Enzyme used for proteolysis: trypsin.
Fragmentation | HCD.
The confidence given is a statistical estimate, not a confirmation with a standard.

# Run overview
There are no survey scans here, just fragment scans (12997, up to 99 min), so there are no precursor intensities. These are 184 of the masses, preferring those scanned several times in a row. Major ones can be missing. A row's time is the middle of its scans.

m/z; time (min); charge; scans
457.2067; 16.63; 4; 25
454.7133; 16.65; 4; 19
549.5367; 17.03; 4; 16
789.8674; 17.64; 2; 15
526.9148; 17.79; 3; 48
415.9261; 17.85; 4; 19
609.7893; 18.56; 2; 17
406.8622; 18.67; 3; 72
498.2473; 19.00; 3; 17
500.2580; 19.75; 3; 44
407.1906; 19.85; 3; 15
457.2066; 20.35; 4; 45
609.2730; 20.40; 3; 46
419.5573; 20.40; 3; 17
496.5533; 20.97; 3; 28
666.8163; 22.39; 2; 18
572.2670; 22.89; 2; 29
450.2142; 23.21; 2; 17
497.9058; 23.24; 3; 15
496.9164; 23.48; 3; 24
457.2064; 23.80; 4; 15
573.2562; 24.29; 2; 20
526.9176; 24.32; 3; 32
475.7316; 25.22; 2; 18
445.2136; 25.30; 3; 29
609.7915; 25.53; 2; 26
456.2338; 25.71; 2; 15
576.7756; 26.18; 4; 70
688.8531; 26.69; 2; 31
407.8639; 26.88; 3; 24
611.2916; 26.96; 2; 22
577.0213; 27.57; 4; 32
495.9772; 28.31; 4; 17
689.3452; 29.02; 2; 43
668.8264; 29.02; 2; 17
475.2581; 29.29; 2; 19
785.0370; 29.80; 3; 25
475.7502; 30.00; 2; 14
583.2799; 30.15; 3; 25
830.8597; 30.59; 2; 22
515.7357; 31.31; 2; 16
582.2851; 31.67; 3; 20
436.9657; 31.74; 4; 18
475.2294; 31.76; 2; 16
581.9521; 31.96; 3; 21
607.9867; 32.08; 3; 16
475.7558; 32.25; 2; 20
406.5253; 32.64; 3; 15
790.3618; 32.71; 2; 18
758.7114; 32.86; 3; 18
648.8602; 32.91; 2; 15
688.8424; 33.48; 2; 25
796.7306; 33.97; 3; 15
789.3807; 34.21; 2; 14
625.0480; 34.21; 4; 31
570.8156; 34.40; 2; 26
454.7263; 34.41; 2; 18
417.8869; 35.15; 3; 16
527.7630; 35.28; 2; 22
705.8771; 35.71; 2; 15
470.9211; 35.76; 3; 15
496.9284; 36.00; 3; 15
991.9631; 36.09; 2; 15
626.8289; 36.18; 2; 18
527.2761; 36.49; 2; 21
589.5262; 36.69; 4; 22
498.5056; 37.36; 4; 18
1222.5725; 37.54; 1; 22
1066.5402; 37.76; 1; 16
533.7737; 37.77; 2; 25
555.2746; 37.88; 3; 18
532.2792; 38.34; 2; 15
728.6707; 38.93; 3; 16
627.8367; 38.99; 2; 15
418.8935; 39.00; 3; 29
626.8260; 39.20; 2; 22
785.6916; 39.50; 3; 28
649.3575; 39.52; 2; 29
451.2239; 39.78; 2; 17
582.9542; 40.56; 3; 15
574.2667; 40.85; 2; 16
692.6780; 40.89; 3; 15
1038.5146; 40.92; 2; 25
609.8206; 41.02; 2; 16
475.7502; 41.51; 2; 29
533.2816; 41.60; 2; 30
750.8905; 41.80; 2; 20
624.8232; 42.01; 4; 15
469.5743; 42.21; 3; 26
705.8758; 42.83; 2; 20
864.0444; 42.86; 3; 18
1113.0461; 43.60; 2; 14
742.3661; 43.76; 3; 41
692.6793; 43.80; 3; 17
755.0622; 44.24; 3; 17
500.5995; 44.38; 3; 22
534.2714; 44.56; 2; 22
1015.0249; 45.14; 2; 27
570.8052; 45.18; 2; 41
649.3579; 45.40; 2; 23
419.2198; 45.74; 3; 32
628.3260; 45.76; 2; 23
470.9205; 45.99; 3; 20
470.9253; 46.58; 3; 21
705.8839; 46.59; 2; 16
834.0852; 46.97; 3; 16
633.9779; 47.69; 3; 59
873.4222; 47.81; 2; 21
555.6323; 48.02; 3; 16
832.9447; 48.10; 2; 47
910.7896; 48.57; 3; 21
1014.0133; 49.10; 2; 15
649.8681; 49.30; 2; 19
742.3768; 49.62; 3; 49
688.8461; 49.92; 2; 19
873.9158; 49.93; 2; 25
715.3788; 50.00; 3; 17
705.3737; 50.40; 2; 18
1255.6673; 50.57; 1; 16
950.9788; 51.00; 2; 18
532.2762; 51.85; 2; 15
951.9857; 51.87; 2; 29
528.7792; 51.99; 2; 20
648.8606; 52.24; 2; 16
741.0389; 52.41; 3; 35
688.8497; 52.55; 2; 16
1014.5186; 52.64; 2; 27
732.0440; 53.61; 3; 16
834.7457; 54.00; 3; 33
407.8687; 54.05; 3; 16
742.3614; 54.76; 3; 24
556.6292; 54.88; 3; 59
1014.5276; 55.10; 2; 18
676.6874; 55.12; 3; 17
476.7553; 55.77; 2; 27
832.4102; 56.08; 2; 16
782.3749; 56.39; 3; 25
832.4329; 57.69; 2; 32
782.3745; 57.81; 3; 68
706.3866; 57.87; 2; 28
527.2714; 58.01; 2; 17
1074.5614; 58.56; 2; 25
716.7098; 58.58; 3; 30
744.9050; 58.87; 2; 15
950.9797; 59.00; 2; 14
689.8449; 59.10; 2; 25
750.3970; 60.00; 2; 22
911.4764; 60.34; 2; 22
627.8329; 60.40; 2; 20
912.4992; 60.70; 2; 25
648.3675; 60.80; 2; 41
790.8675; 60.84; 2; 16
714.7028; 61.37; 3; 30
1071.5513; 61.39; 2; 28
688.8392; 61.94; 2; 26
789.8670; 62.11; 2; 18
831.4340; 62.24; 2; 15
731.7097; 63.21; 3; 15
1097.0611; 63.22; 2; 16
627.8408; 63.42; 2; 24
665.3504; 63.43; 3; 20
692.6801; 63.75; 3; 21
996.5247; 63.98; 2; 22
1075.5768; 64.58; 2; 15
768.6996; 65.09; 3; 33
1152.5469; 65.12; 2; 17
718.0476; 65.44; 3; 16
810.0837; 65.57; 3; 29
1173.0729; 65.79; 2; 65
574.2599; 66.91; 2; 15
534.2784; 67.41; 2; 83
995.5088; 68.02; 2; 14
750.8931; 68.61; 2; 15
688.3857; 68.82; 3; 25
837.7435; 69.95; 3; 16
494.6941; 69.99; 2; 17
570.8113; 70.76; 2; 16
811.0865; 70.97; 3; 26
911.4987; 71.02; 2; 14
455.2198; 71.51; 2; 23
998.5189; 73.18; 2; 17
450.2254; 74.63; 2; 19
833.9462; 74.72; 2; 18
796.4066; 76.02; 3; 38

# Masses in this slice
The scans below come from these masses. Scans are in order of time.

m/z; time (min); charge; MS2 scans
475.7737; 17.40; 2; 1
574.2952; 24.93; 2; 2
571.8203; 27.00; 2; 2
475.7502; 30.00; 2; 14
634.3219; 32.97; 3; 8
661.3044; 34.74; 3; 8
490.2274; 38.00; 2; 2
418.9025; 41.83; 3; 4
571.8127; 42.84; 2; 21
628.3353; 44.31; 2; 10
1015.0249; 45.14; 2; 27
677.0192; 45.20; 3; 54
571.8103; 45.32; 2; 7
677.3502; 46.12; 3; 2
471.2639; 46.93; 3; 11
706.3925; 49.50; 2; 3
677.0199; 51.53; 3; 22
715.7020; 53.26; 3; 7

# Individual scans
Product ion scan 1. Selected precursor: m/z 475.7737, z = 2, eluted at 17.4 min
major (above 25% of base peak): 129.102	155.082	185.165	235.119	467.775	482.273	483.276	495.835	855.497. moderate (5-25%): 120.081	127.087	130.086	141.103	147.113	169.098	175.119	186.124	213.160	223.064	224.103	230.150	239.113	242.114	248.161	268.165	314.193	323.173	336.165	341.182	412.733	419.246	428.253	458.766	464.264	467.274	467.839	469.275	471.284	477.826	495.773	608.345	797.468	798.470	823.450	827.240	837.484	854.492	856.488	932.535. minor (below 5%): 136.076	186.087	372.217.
ID: PGSVKPHTK
Est. probability: 99%
Also possible: none
Ions assigned: [(147.113, "y1"), (248.161, "y2"), (482.273, "y4"), (155.082, "b2"), (242.114, "b3"), (341.182, "b4"), (469.275, "b5"), (129.102, "y1-H2O"), (130.086, "y1-NH3"), (230.150, "y2-H2O"), (464.264, "y4-H2O"), (224.103, "b3-H2O"), (323.173, "b4-H2O"), (127.087, "a2"), (336.165, "PHT internal")]

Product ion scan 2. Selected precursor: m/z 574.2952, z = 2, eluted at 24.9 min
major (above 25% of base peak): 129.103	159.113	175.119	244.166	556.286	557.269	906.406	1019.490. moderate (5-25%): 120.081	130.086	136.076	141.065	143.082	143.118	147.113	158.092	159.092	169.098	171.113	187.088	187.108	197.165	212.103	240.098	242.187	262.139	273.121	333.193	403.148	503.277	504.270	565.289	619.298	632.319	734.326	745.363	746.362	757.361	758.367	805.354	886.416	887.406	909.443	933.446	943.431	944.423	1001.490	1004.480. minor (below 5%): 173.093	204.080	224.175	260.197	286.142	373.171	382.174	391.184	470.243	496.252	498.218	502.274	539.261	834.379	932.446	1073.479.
ID: KLTADDLEDK
Est. probability: 99%
Also possible: none
Ions assigned: [(147.113, "y1"), (262.139, "y2"), (391.184, "y3"), (504.270, "y4"), (619.298, "y5"), (734.326, "y6"), (805.354, "y7"), (906.406, "y8"), (1019.490, "y9"), (242.187, "b2"), (1001.490, "b9"), (129.103, "y1-H2O"), (130.086, "y1-NH3"), (373.171, "y3-H2O"), (224.175, "b2-H2O"), (565.289, "parent-H2O^2+"), (403.148, "TADD internal")]

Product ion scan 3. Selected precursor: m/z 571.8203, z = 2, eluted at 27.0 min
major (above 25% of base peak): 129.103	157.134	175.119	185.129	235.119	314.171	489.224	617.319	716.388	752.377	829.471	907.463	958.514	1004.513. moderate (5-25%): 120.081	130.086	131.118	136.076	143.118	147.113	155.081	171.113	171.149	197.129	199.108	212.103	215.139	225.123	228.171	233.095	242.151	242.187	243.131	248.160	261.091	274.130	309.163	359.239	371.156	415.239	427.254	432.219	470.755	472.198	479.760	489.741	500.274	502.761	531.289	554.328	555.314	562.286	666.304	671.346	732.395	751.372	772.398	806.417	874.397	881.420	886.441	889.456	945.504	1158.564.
ID: AIEIVKPGC(cam)R
Est. probability: 50%
Also possible: AIELVKPGC(cam)R (confidence 50%)
The I/L forms fit the peaks equally well.
Ions assigned under the best match: [(175.119, "y1"), (489.224, "y4"), (617.319, "y5"), (309.163, "y5^2+"), (716.388, "y6"), (829.471, "y7"), (415.239, "y7^2+"), (958.514, "y8"), (479.760, "y8^2+"), (185.129, "b2"), (314.171, "b3"), (427.254, "b4"), (472.198, "y4-NH3"), (470.755, "y8-H2O^2+"), (157.134, "a2"), (155.081, "PG internal"), (228.171, "VK internal")]

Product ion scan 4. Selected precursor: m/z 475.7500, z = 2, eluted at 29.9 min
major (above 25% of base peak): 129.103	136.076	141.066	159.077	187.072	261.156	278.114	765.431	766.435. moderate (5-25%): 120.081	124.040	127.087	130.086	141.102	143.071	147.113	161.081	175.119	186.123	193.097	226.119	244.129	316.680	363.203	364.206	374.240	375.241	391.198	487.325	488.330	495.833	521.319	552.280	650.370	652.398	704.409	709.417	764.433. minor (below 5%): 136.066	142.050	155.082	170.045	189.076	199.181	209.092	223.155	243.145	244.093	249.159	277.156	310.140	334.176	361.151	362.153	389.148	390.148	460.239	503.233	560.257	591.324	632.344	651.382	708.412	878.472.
ID: GEGGYLINK
Est. probability: 99%
Also possible: none
Ions assigned: [(147.113, "y1"), (261.156, "y2"), (374.240, "y3"), (487.325, "y4"), (764.433, "y7"), (187.072, "b2"), (244.093, "b3"), (129.103, "y1-H2O"), (130.086, "y1-NH3"), (243.145, "y2-H2O"), (244.129, "y2-NH3"), (159.077, "a2"), (278.114, "GGY internal"), (334.176, "GYL internal"), (391.198, "GGYL internal"), (136.076, "Y immonium")]

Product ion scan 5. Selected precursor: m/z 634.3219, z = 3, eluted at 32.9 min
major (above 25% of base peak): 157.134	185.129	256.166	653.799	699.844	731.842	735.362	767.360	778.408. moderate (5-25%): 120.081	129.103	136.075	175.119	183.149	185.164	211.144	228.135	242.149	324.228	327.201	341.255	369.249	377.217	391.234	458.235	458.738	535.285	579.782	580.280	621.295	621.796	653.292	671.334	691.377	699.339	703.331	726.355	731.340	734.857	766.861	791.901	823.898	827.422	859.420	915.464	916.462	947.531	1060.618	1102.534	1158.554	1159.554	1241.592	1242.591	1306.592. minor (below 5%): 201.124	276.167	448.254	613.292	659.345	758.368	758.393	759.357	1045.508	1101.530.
ID: ALAIAGVM(ox)GGEHSGVSATTR
Est. probability: 99%
Also possible: none
Ions assigned: [(175.119, "y1"), (276.167, "y2"), (377.217, "y3"), (448.254, "y4"), (535.285, "y5"), (691.377, "y7"), (778.408, "y8"), (915.464, "y9"), (458.235, "y9^2+"), (1101.530, "y11"), (1158.554, "y12"), (579.782, "y12^2+"), (653.292, "y13^2+"), (731.340, "y15^2+"), (766.861, "y16^2+"), (185.129, "b2"), (256.166, "b3"), (369.249, "b4"), (1241.592, "y13-CH4SO"), (621.295, "y13-CH4SO^2+"), (699.339, "y15-CH4SO^2+"), (734.857, "y16-CH4SO^2+"), (157.134, "a2"), (341.255, "a4"), (228.135, "AGV internal"), (242.149, "IAG internal"), (458.738, "y9^2+ isotope"), (621.796, "y13-CH4SO^2+ isotope"), (916.462, "y9 isotope"), (1159.554, "y12 isotope"), (1242.591, "y13-CH4SO isotope")]

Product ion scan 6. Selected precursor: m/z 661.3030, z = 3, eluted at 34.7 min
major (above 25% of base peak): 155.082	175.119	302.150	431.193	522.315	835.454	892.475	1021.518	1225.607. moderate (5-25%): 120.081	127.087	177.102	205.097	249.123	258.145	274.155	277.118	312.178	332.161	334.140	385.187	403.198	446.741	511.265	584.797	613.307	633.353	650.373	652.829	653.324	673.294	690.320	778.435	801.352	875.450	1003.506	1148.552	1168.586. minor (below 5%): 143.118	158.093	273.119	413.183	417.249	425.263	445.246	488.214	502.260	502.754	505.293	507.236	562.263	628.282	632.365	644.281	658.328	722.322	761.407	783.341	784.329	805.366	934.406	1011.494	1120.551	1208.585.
ID: ASNAGGVAVSGLEM(ox)SQNAM(ox)R
Est. probability: 90%
Also possible: none
Ions assigned: [(175.119, "y1"), (507.236, "y4"), (722.322, "y6"), (273.119, "b3"), (158.093, "y1-NH3"), (658.328, "y6-CH4SO"), (805.366, "y7-CH4SO"), (934.406, "y8-CH4SO")]

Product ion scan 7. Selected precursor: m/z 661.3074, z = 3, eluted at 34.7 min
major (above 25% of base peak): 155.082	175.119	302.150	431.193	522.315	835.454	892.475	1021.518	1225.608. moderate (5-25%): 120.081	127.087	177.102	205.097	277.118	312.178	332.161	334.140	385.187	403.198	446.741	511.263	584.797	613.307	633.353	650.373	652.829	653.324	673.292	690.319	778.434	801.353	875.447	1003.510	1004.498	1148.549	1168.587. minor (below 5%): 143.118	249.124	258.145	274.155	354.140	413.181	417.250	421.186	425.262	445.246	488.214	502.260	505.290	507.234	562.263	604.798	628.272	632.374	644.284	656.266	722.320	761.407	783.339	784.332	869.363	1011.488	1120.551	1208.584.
The same precursor as scan 6 and at about the same time. The peaks in common include that scan's y1, y4 and y6.
ID: ASNAGGVAVSGLEM(ox)SQNAM(ox)R
Est. probability: 90%
Also possible: none
Ions assigned: [(175.119, "y1"), (507.234, "y4"), (722.320, "y6"), (869.363, "y7"), (628.272, "y11^2+")]

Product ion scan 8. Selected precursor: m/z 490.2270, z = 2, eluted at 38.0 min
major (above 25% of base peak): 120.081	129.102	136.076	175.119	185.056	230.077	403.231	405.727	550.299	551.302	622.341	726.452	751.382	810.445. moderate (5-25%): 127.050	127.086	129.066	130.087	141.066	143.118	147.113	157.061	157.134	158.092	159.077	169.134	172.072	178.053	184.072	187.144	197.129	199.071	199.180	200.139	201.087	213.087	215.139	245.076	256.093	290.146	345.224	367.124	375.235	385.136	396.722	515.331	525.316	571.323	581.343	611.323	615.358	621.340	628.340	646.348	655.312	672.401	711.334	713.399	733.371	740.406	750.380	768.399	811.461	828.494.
ID: NN(deam)EAFIDR
Est. probability: 70%
Also possible: N(deam)NEAFIDR (confidence 25%)
The site of the modification is ambiguous.
Ions assigned under the best match: [(175.119, "y1"), (290.146, "y2"), (403.231, "y3"), (550.299, "y4"), (621.340, "y5"), (750.380, "y6"), (230.077, "b2"), (158.092, "y1-NH3"), (120.081, "F immonium")]

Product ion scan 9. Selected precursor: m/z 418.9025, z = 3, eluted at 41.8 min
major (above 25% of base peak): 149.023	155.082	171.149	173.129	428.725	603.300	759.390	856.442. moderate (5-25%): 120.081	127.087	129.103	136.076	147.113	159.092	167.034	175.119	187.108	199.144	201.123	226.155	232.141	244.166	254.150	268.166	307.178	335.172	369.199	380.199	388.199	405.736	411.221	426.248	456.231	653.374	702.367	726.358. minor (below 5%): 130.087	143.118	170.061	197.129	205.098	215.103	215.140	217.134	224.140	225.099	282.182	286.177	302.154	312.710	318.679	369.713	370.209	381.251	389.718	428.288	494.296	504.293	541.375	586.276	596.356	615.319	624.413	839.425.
ID: VVSLPGVFSHGR
Est. probability: 99%
Also possible: none
Ions assigned: [(175.119, "y1"), (232.141, "y2"), (369.199, "y3"), (456.231, "y4"), (603.300, "y5"), (302.154, "y5^2+"), (702.367, "y6"), (759.390, "y7"), (380.199, "y7^2+"), (856.442, "y8"), (428.725, "y8^2+"), (199.144, "b2"), (286.177, "b3"), (586.276, "y5-NH3"), (268.166, "b3-H2O"), (381.251, "b4-H2O"), (171.149, "a2"), (127.087, "PG-CO internal"), (155.082, "PG internal"), (173.129, "SL-CO internal"), (187.108, "VS internal"), (201.123, "SL internal"), (225.099, "SH internal"), (254.150, "PGV internal"), (120.081, "F immonium")]

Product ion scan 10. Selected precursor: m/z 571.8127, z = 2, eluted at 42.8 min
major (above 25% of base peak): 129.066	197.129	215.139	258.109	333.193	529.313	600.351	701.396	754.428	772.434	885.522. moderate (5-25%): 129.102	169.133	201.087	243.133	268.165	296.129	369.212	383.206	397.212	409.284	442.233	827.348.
ID: GAELATAPVWK
Est. probability: 99%
Also possible: none
Ions assigned: [(333.193, "y2"), (529.313, "y4"), (600.351, "y5"), (701.396, "y6"), (772.434, "y7"), (885.522, "y8"), (129.066, "b2"), (258.109, "b3"), (442.233, "b5"), (129.102, "y1-H2O"), (754.428, "y7-H2O"), (169.133, "PV-CO internal"), (197.129, "PV internal"), (201.087, "AE internal"), (215.139, "EL-CO internal"), (243.133, "EL internal"), (268.165, "APV internal"), (369.212, "TAPV internal"), (383.206, "PVW internal")]

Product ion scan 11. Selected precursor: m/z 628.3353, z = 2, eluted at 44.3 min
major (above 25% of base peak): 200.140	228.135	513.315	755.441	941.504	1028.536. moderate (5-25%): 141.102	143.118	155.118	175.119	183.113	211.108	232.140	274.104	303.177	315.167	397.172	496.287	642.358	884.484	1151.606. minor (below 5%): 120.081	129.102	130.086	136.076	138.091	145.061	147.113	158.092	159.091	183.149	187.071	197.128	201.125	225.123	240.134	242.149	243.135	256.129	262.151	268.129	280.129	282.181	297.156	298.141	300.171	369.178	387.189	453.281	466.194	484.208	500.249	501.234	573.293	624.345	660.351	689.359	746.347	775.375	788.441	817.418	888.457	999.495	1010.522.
ID: KDEQIEPLQR
Est. probability: 98%
Also possible: none
Ions assigned: [(175.119, "y1"), (303.177, "y2"), (513.315, "y4"), (642.358, "y5"), (755.441, "y6"), (501.234, "b4"), (158.092, "y1-NH3"), (496.287, "y4-NH3"), (624.345, "y5-H2O"), (484.208, "b4-NH3")]

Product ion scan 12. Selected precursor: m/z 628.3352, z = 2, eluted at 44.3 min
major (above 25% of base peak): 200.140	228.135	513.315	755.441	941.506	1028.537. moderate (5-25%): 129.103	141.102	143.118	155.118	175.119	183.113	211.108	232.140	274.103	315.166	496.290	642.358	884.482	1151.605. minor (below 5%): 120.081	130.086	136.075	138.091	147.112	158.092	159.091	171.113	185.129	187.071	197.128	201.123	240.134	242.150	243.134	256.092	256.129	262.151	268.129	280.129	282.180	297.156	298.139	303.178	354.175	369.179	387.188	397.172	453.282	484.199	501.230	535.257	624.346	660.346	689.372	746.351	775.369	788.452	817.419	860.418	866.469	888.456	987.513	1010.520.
The same precursor as scan 11 and at about the same time. Shared peaks include scan 11's b4, y1, y2, y4, y5 and y6.
ID: KDEQIEPLQR
Est. probability: 95%
Also possible: none
Ions assigned: [(175.119, "y1"), (303.178, "y2"), (513.315, "y4"), (642.358, "y5"), (755.441, "y6"), (501.230, "b4"), (158.092, "y1-NH3"), (496.290, "y4-NH3"), (624.346, "y5-H2O"), (866.469, "y7-NH3"), (484.199, "b4-NH3")]

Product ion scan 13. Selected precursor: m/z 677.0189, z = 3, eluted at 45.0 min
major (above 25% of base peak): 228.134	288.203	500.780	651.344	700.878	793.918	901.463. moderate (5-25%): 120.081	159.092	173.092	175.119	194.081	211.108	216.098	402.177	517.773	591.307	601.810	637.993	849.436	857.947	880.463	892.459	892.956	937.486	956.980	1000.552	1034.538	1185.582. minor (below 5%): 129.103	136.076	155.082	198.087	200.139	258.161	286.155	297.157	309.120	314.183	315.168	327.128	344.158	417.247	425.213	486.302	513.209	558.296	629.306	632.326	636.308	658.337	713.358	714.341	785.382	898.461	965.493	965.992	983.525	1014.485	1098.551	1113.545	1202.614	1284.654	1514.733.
ID: VQSQWVVSDGQLREELR
Est. probability: 99%
Also possible: none
Ions assigned: [(175.119, "y1"), (288.203, "y2"), (417.247, "y3"), (1000.552, "y8"), (500.780, "y8^2+"), (558.296, "y9^2+"), (1202.614, "y10"), (601.810, "y10^2+"), (651.344, "y11^2+"), (700.878, "y12^2+"), (793.918, "y13^2+"), (857.947, "y14^2+"), (901.463, "y15^2+"), (965.493, "y16^2+"), (228.134, "b2"), (315.168, "b3"), (629.306, "b5"), (983.525, "y8-NH3"), (1098.551, "y9-NH3"), (1185.582, "y10-NH3"), (1284.654, "y11-NH3"), (849.436, "y14-NH3^2+"), (892.459, "y15-H2O^2+"), (892.956, "y15-NH3^2+"), (956.980, "y16-NH3^2+"), (211.108, "b2-NH3"), (297.157, "b3-H2O"), (425.213, "b4-H2O"), (200.139, "a2"), (198.087, "QS-H2O internal"), (216.098, "QS internal"), (258.161, "WV-CO internal"), (286.155, "WV internal"), (344.158, "QSQ internal"), (402.177, "SQW internal"), (159.092, "W immonium"), (965.992, "y16^2+ isotope")]

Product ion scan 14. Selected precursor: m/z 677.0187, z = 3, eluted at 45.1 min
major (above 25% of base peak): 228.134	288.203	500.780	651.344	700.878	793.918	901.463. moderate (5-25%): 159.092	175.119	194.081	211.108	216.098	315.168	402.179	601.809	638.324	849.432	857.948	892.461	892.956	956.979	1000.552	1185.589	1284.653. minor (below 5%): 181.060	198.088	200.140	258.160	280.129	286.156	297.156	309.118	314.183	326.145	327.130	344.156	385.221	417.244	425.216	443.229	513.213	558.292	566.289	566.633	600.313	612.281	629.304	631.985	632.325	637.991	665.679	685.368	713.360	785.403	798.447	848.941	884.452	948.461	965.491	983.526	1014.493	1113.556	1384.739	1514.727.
The same precursor as scan 13 and at about the same time. Shared peaks include scan 13's y9^2+, y10^2+, y11^2+, y12^2+, y13^2+, y14^2+, y15^2+ and y16^2+.
ID: VQSQWVVSDGQLREELR
Est. probability: 99%
Also possible: none
Ions assigned: [(175.119, "y1"), (288.203, "y2"), (417.244, "y3"), (1000.552, "y8"), (500.780, "y8^2+"), (558.292, "y9^2+"), (601.809, "y10^2+"), (651.344, "y11^2+"), (700.878, "y12^2+"), (793.918, "y13^2+"), (857.948, "y14^2+"), (901.463, "y15^2+"), (965.491, "y16^2+"), (228.134, "b2"), (315.168, "b3"), (443.229, "b4"), (629.304, "b5"), (685.368, "y5-NH3"), (798.447, "y6-NH3"), (983.526, "y8-NH3"), (1185.589, "y10-NH3"), (1284.653, "y11-NH3"), (785.403, "y13-NH3^2+"), (848.941, "y14-H2O^2+"), (849.432, "y14-NH3^2+"), (892.461, "y15-H2O^2+"), (892.956, "y15-NH3^2+"), (956.979, "y16-NH3^2+"), (211.108, "b2-NH3"), (297.156, "b3-H2O"), (425.216, "b4-H2O"), (612.281, "b5-NH3"), (200.140, "a2"), (198.088, "QS-H2O internal"), (216.098, "QS internal"), (258.160, "WV-CO internal"), (286.156, "WV internal"), (326.145, "QSQ-H2O internal"), (344.156, "QSQ internal"), (385.221, "WVV internal"), (402.179, "SQW internal"), (159.092, "W immonium")]

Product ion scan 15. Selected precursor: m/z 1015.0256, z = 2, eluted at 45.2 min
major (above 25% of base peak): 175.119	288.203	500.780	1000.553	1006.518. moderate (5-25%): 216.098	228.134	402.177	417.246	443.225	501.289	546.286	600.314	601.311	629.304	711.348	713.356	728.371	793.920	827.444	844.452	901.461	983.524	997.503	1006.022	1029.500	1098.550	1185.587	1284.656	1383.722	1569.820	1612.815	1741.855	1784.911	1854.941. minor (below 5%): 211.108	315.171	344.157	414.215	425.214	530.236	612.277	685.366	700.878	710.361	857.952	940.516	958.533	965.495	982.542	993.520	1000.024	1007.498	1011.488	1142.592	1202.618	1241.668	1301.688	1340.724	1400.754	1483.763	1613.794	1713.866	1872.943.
The same neutral mass as scan 13, at another charge and at about the same time. The peaks in common include scan 13's y8, y8^2+, y10, y12^2+, y13^2+, y14^2+, y15^2+ and y16^2+.
ID: VQSQWVVSDGQLREELR
Est. probability: 99%
Also possible: none
Ions assigned: [(175.119, "y1"), (288.203, "y2"), (417.246, "y3"), (546.286, "y4"), (1000.553, "y8"), (500.780, "y8^2+"), (1202.618, "y10"), (1301.688, "y11"), (1400.754, "y12"), (700.878, "y12^2+"), (793.920, "y13^2+"), (857.952, "y14^2+"), (901.461, "y15^2+"), (965.495, "y16^2+"), (228.134, "b2"), (315.171, "b3"), (443.225, "b4"), (629.304, "b5"), (728.371, "b6"), (827.444, "b7"), (1029.500, "b9"), (1483.763, "b13"), (1612.815, "b14"), (1741.855, "b15"), (1854.941, "b16"), (685.366, "y5-NH3"), (982.542, "y8-H2O"), (983.524, "y8-NH3"), (1098.550, "y9-NH3"), (1185.587, "y10-NH3"), (1284.656, "y11-NH3"), (1383.722, "y12-NH3"), (1569.820, "y13-NH3"), (1784.911, "y15-NH3"), (211.108, "b2-NH3"), (425.214, "b4-H2O"), (612.277, "b5-NH3"), (710.361, "b6-H2O"), (711.348, "b6-NH3"), (1011.488, "b9-H2O"), (601.311, "a5"), (1713.866, "a15"), (1006.022, "parent-H2O^2+"), (1006.518, "parent-NH3^2+"), (216.098, "QS internal"), (344.157, "QSQ internal"), (402.177, "SQW internal"), (414.215, "QWV internal"), (530.236, "QSQW internal")]

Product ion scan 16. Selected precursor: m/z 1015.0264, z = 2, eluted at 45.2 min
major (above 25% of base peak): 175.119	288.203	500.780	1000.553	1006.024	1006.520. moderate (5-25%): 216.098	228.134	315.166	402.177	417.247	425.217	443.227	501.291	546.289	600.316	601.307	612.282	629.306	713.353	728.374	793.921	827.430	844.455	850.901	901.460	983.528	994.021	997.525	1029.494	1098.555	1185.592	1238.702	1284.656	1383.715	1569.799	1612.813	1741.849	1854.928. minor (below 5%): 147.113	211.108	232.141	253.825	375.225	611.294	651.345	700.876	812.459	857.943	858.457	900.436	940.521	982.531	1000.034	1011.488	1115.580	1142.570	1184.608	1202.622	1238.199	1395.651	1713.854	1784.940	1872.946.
The same precursor as scan 15 and at about the same time. Recurring here: that scan's y4, y8, y8^2+, y10, y12^2+, y13^2+, y14^2+ and y15^2+.
ID: VQSQWVVSDGQLREELR
Est. probability: 99%
Also possible: none
Ions assigned: [(175.119, "y1"), (288.203, "y2"), (417.247, "y3"), (546.289, "y4"), (1000.553, "y8"), (500.780, "y8^2+"), (1115.580, "y9"), (1202.622, "y10"), (651.345, "y11^2+"), (700.876, "y12^2+"), (793.921, "y13^2+"), (857.943, "y14^2+"), (901.460, "y15^2+"), (228.134, "b2"), (315.166, "b3"), (443.227, "b4"), (629.306, "b5"), (728.374, "b6"), (827.430, "b7"), (1029.494, "b9"), (1612.813, "b14"), (1741.849, "b15"), (1854.928, "b16"), (982.531, "y8-H2O"), (983.528, "y8-NH3"), (1098.555, "y9-NH3"), (1184.608, "y10-H2O"), (1185.592, "y10-NH3"), (1284.656, "y11-NH3"), (1383.715, "y12-NH3"), (1569.799, "y13-NH3"), (211.108, "b2-NH3"), (425.217, "b4-H2O"), (611.294, "b5-H2O"), (612.282, "b5-NH3"), (1011.488, "b9-H2O"), (601.307, "a5"), (1713.854, "a15"), (1006.024, "parent-H2O^2+"), (1006.520, "parent-NH3^2+"), (216.098, "QS internal"), (402.177, "SQW internal")]

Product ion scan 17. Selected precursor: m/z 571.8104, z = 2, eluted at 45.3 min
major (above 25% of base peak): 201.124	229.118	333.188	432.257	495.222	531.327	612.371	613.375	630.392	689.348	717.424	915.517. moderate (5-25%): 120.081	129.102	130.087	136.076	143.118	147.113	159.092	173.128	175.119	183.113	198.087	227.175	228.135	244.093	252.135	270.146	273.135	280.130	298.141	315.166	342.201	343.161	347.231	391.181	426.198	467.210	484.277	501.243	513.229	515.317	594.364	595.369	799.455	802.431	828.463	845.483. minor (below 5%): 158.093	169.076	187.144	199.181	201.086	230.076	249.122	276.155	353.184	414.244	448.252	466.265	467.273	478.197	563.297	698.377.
ID: (pyro)-QSVQSVVVSAR
Est. probability: 99%
Also possible: none
Ions assigned: [(175.119, "y1"), (333.188, "y3"), (432.257, "y4"), (531.327, "y5"), (630.392, "y6"), (717.424, "y7"), (845.483, "y8"), (298.141, "b3"), (426.198, "b4"), (513.229, "b5"), (158.093, "y1-NH3"), (414.244, "y4-H2O"), (828.463, "y8-NH3"), (280.130, "b3-H2O"), (495.222, "b5-H2O"), (270.146, "a3"), (563.297, "parent-NH3^2+"), (228.135, "VQ internal"), (315.166, "SVQ internal")]

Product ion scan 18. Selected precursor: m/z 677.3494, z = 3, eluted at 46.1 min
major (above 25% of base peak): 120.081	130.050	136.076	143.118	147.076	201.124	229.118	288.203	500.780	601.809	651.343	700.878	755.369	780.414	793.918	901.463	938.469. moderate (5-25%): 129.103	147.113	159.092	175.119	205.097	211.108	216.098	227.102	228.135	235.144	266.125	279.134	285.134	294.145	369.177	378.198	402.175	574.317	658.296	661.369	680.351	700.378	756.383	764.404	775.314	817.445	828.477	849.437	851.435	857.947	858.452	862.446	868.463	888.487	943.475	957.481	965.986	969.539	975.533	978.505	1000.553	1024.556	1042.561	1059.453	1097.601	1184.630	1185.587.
Against scan 16, this peptide measures about 0.99 Da heavier. The peaks in common include scan 16's y2, y8, y8^2+, y11^2+, y12^2+, y13^2+, y14^2+ and y15^2+. Shifted by that mass: that scan's b2 to 229.118.
ID: VQ(deam)SQWVVSDGQLREELR
Est. probability: 80%
Also possible: VQSQWVVSDGQLREELR selected as M+1 (confidence 15%)
The 1 Da shift has two readings: isotope or deamidation.
Ions assigned under the best match: [(175.119, "y1"), (288.203, "y2"), (1000.553, "y8"), (500.780, "y8^2+"), (601.809, "y10^2+"), (651.343, "y11^2+"), (700.878, "y12^2+"), (793.918, "y13^2+"), (857.947, "y14^2+"), (901.463, "y15^2+"), (965.986, "y16^2+"), (229.118, "b2"), (1185.587, "y10-NH3"), (849.437, "y14-NH3^2+"), (211.108, "b2-H2O"), (201.124, "a2"), (216.098, "SQ internal"), (402.175, "SQW internal"), (159.092, "W immonium"), (858.452, "y14^2+ isotope")]

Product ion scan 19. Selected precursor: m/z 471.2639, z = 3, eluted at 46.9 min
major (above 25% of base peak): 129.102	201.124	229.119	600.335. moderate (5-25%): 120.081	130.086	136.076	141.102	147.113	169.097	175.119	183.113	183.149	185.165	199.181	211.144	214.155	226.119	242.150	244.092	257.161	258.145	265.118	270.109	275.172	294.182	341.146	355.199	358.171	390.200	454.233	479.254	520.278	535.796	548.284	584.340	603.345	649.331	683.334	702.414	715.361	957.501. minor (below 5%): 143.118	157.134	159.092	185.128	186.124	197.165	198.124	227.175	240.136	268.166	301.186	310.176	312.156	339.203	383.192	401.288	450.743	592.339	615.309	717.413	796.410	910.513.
ID: DLLLGK(cam)DPIDQK
Est. probability: 35%
Also possible: DLLLGK(cam)DPLDQK (confidence 35%)
The I/L forms fit the peaks equally well.
Ions assigned under the best match: [(147.113, "y1"), (275.172, "y2"), (390.200, "y3"), (600.335, "y5"), (715.361, "y6"), (450.743, "y7^2+"), (957.501, "y8"), (479.254, "y8^2+"), (535.796, "y9^2+"), (592.339, "y10^2+"), (229.119, "b2"), (129.102, "y1-H2O"), (130.086, "y1-NH3"), (257.161, "y2-H2O"), (258.145, "y2-NH3"), (201.124, "a2"), (183.149, "PI-CO internal"), (199.181, "LL-CO internal"), (211.144, "PI internal"), (227.175, "LL internal"), (244.092, "DQ internal"), (358.171, "GK(cam)D internal"), (454.233, "PIDQ internal")]

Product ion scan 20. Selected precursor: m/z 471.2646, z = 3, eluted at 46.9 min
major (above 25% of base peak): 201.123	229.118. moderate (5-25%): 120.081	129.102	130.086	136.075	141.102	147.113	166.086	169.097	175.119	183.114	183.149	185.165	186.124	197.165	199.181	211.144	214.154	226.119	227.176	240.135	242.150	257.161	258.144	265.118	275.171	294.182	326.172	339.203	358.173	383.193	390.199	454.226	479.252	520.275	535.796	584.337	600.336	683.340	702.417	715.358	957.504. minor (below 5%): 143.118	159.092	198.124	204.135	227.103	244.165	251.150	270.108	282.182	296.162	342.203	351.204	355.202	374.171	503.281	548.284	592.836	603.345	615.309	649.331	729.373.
ID: DLLLGK(cam)DPIDQK
Est. probability: 35%
Also possible: DLLLGK(cam)DPLDQK (confidence 35%)
The I/L forms fit the peaks equally well.
Ions assigned under the best match: [(147.113, "y1"), (275.171, "y2"), (390.199, "y3"), (503.281, "y4"), (600.336, "y5"), (715.358, "y6"), (957.504, "y8"), (479.252, "y8^2+"), (535.796, "y9^2+"), (229.118, "b2"), (342.203, "b3"), (129.102, "y1-H2O"), (130.086, "y1-NH3"), (257.161, "y2-H2O"), (258.144, "y2-NH3"), (201.123, "a2"), (183.149, "PI-CO internal"), (199.181, "LL-CO internal"), (211.144, "PI internal"), (227.176, "LL internal"), (326.172, "DPI internal"), (358.173, "GK(cam)D internal"), (454.226, "PIDQ internal")]

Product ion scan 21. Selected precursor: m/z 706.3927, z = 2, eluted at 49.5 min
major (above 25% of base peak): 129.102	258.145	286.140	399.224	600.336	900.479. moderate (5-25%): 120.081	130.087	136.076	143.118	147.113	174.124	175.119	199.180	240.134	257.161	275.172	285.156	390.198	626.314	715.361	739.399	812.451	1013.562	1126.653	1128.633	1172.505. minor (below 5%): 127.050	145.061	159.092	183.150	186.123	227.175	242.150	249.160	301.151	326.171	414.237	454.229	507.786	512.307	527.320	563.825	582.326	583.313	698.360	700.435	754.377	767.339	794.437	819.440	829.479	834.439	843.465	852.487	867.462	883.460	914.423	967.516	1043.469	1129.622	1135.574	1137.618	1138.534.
ID: (cam)-DLLLGKDPIDQK
Est. probability: 35%
Also possible: (cam)-DLLLGKDPLDQK (confidence 35%)
The I/L forms fit the peaks equally well.
Ions assigned under the best match: [(147.113, "y1"), (275.172, "y2"), (390.198, "y3"), (600.336, "y5"), (715.361, "y6"), (843.465, "y7"), (900.479, "y8"), (1013.562, "y9"), (1126.653, "y10"), (563.825, "y10^2+"), (286.140, "b2"), (399.224, "b3"), (512.307, "b4"), (812.451, "b7"), (1137.618, "b10"), (129.102, "y1-H2O"), (130.087, "y1-NH3"), (257.161, "y2-H2O"), (582.326, "y5-H2O"), (583.313, "y5-NH3"), (883.460, "y8-NH3"), (794.437, "b7-H2O"), (145.061, "a1"), (258.145, "a2"), (186.123, "GK internal"), (199.180, "LL-CO internal"), (227.175, "LL internal"), (301.151, "GKD internal"), (326.171, "DPI internal"), (414.237, "LGKD internal"), (454.229, "PIDQ internal")]

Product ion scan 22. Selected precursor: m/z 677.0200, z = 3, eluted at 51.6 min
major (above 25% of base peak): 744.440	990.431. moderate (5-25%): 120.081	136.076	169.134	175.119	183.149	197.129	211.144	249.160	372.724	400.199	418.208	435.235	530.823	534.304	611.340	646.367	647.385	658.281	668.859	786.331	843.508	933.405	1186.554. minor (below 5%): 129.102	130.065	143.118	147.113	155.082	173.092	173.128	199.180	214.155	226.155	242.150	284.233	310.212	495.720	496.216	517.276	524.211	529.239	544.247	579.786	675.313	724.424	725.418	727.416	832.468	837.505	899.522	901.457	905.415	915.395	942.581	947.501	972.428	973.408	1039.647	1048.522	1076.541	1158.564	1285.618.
ID: VYHEEQFGPVVPIVPYR
Est. probability: 99%
Also possible: none
Ions assigned: [(175.119, "y1"), (435.235, "y3"), (534.304, "y4"), (647.385, "y5"), (744.440, "y6"), (372.724, "y6^2+"), (843.508, "y7"), (942.581, "y8"), (400.199, "b3"), (529.239, "b4"), (658.281, "b5"), (933.405, "b7"), (990.431, "b8"), (495.720, "b8^2+"), (544.247, "b9^2+"), (1186.554, "b10"), (1285.618, "b11"), (418.208, "y3-NH3"), (517.276, "y4-NH3"), (727.416, "y6-NH3"), (915.395, "b7-H2O"), (972.428, "b8-H2O"), (973.408, "b8-NH3"), (905.415, "a7"), (1158.564, "a10"), (155.082, "GP internal"), (169.134, "PV-CO internal"), (183.149, "PI-CO internal"), (197.129, "PV internal"), (211.144, "PI internal"), (310.212, "VPI internal"), (524.211, "HEEQ internal"), (120.081, "F immonium"), (136.076, "Y immonium")]

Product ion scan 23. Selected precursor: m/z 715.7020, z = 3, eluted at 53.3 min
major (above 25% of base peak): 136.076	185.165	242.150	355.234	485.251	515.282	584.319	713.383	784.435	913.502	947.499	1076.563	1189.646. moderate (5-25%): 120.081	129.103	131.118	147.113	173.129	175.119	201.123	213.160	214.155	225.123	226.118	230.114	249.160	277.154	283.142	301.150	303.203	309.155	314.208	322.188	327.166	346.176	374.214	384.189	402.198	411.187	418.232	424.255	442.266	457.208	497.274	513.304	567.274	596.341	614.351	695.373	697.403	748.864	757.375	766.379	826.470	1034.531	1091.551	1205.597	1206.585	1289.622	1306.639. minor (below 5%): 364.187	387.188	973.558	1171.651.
ID: LVTQATPQTNGSYSLVYFR
Est. probability: 99%
Also possible: none
Ions assigned: [(175.119, "y1"), (322.188, "y2"), (485.251, "y3"), (584.319, "y4"), (697.403, "y5"), (784.435, "y6"), (947.499, "y7"), (1034.531, "y8"), (1091.551, "y9"), (1205.597, "y10"), (1306.639, "y11"), (766.379, "y13^2+"), (213.160, "b2"), (314.208, "b3"), (442.266, "b4"), (513.304, "b5"), (614.351, "b6"), (1289.622, "y11-NH3"), (757.375, "y13-H2O^2+"), (424.255, "b4-H2O"), (596.341, "b6-H2O"), (185.165, "a2"), (283.142, "TQA-H2O internal"), (301.150, "TQA internal"), (309.155, "TPQ-H2O internal"), (327.166, "TPQ internal"), (346.176, "YSL-H2O internal"), (364.187, "YSL internal"), (402.198, "TQAT internal"), (120.081, "F immonium"), (136.076, "Y immonium")]

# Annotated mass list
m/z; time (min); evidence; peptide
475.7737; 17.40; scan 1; PGSVKPHTK
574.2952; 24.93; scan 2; KLTADDLEDK
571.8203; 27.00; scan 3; AIEIVKPGC(cam)R (I or L uncertain)
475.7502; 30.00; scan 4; GEGGYLINK
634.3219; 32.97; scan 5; ALAIAGVM(ox)GGEHSGVSATTR
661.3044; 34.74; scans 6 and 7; ASNAGGVAVSGLEM(ox)SQNAM(ox)R
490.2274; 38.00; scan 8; NN(deam)EAFIDR (site uncertain)
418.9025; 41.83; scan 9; VVSLPGVFSHGR
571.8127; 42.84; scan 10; GAELATAPVWK
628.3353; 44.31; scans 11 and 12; KDEQIEPLQR
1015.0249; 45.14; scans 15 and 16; VQSQWVVSDGQLREELR
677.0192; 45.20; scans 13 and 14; VQSQWVVSDGQLREELR
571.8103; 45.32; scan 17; (pyro)-QSVQSVVVSAR
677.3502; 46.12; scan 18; VQ(deam)SQWVVSDGQLREELR (uncertain)
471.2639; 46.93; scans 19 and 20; DLLLGK(cam)DPIDQK (only a guess)
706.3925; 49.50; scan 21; (cam)-DLLLGKDPIDQK (only a guess)
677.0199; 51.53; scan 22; VYHEEQFGPVVPIVPYR
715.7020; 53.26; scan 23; LVTQATPQTNGSYSLVYFR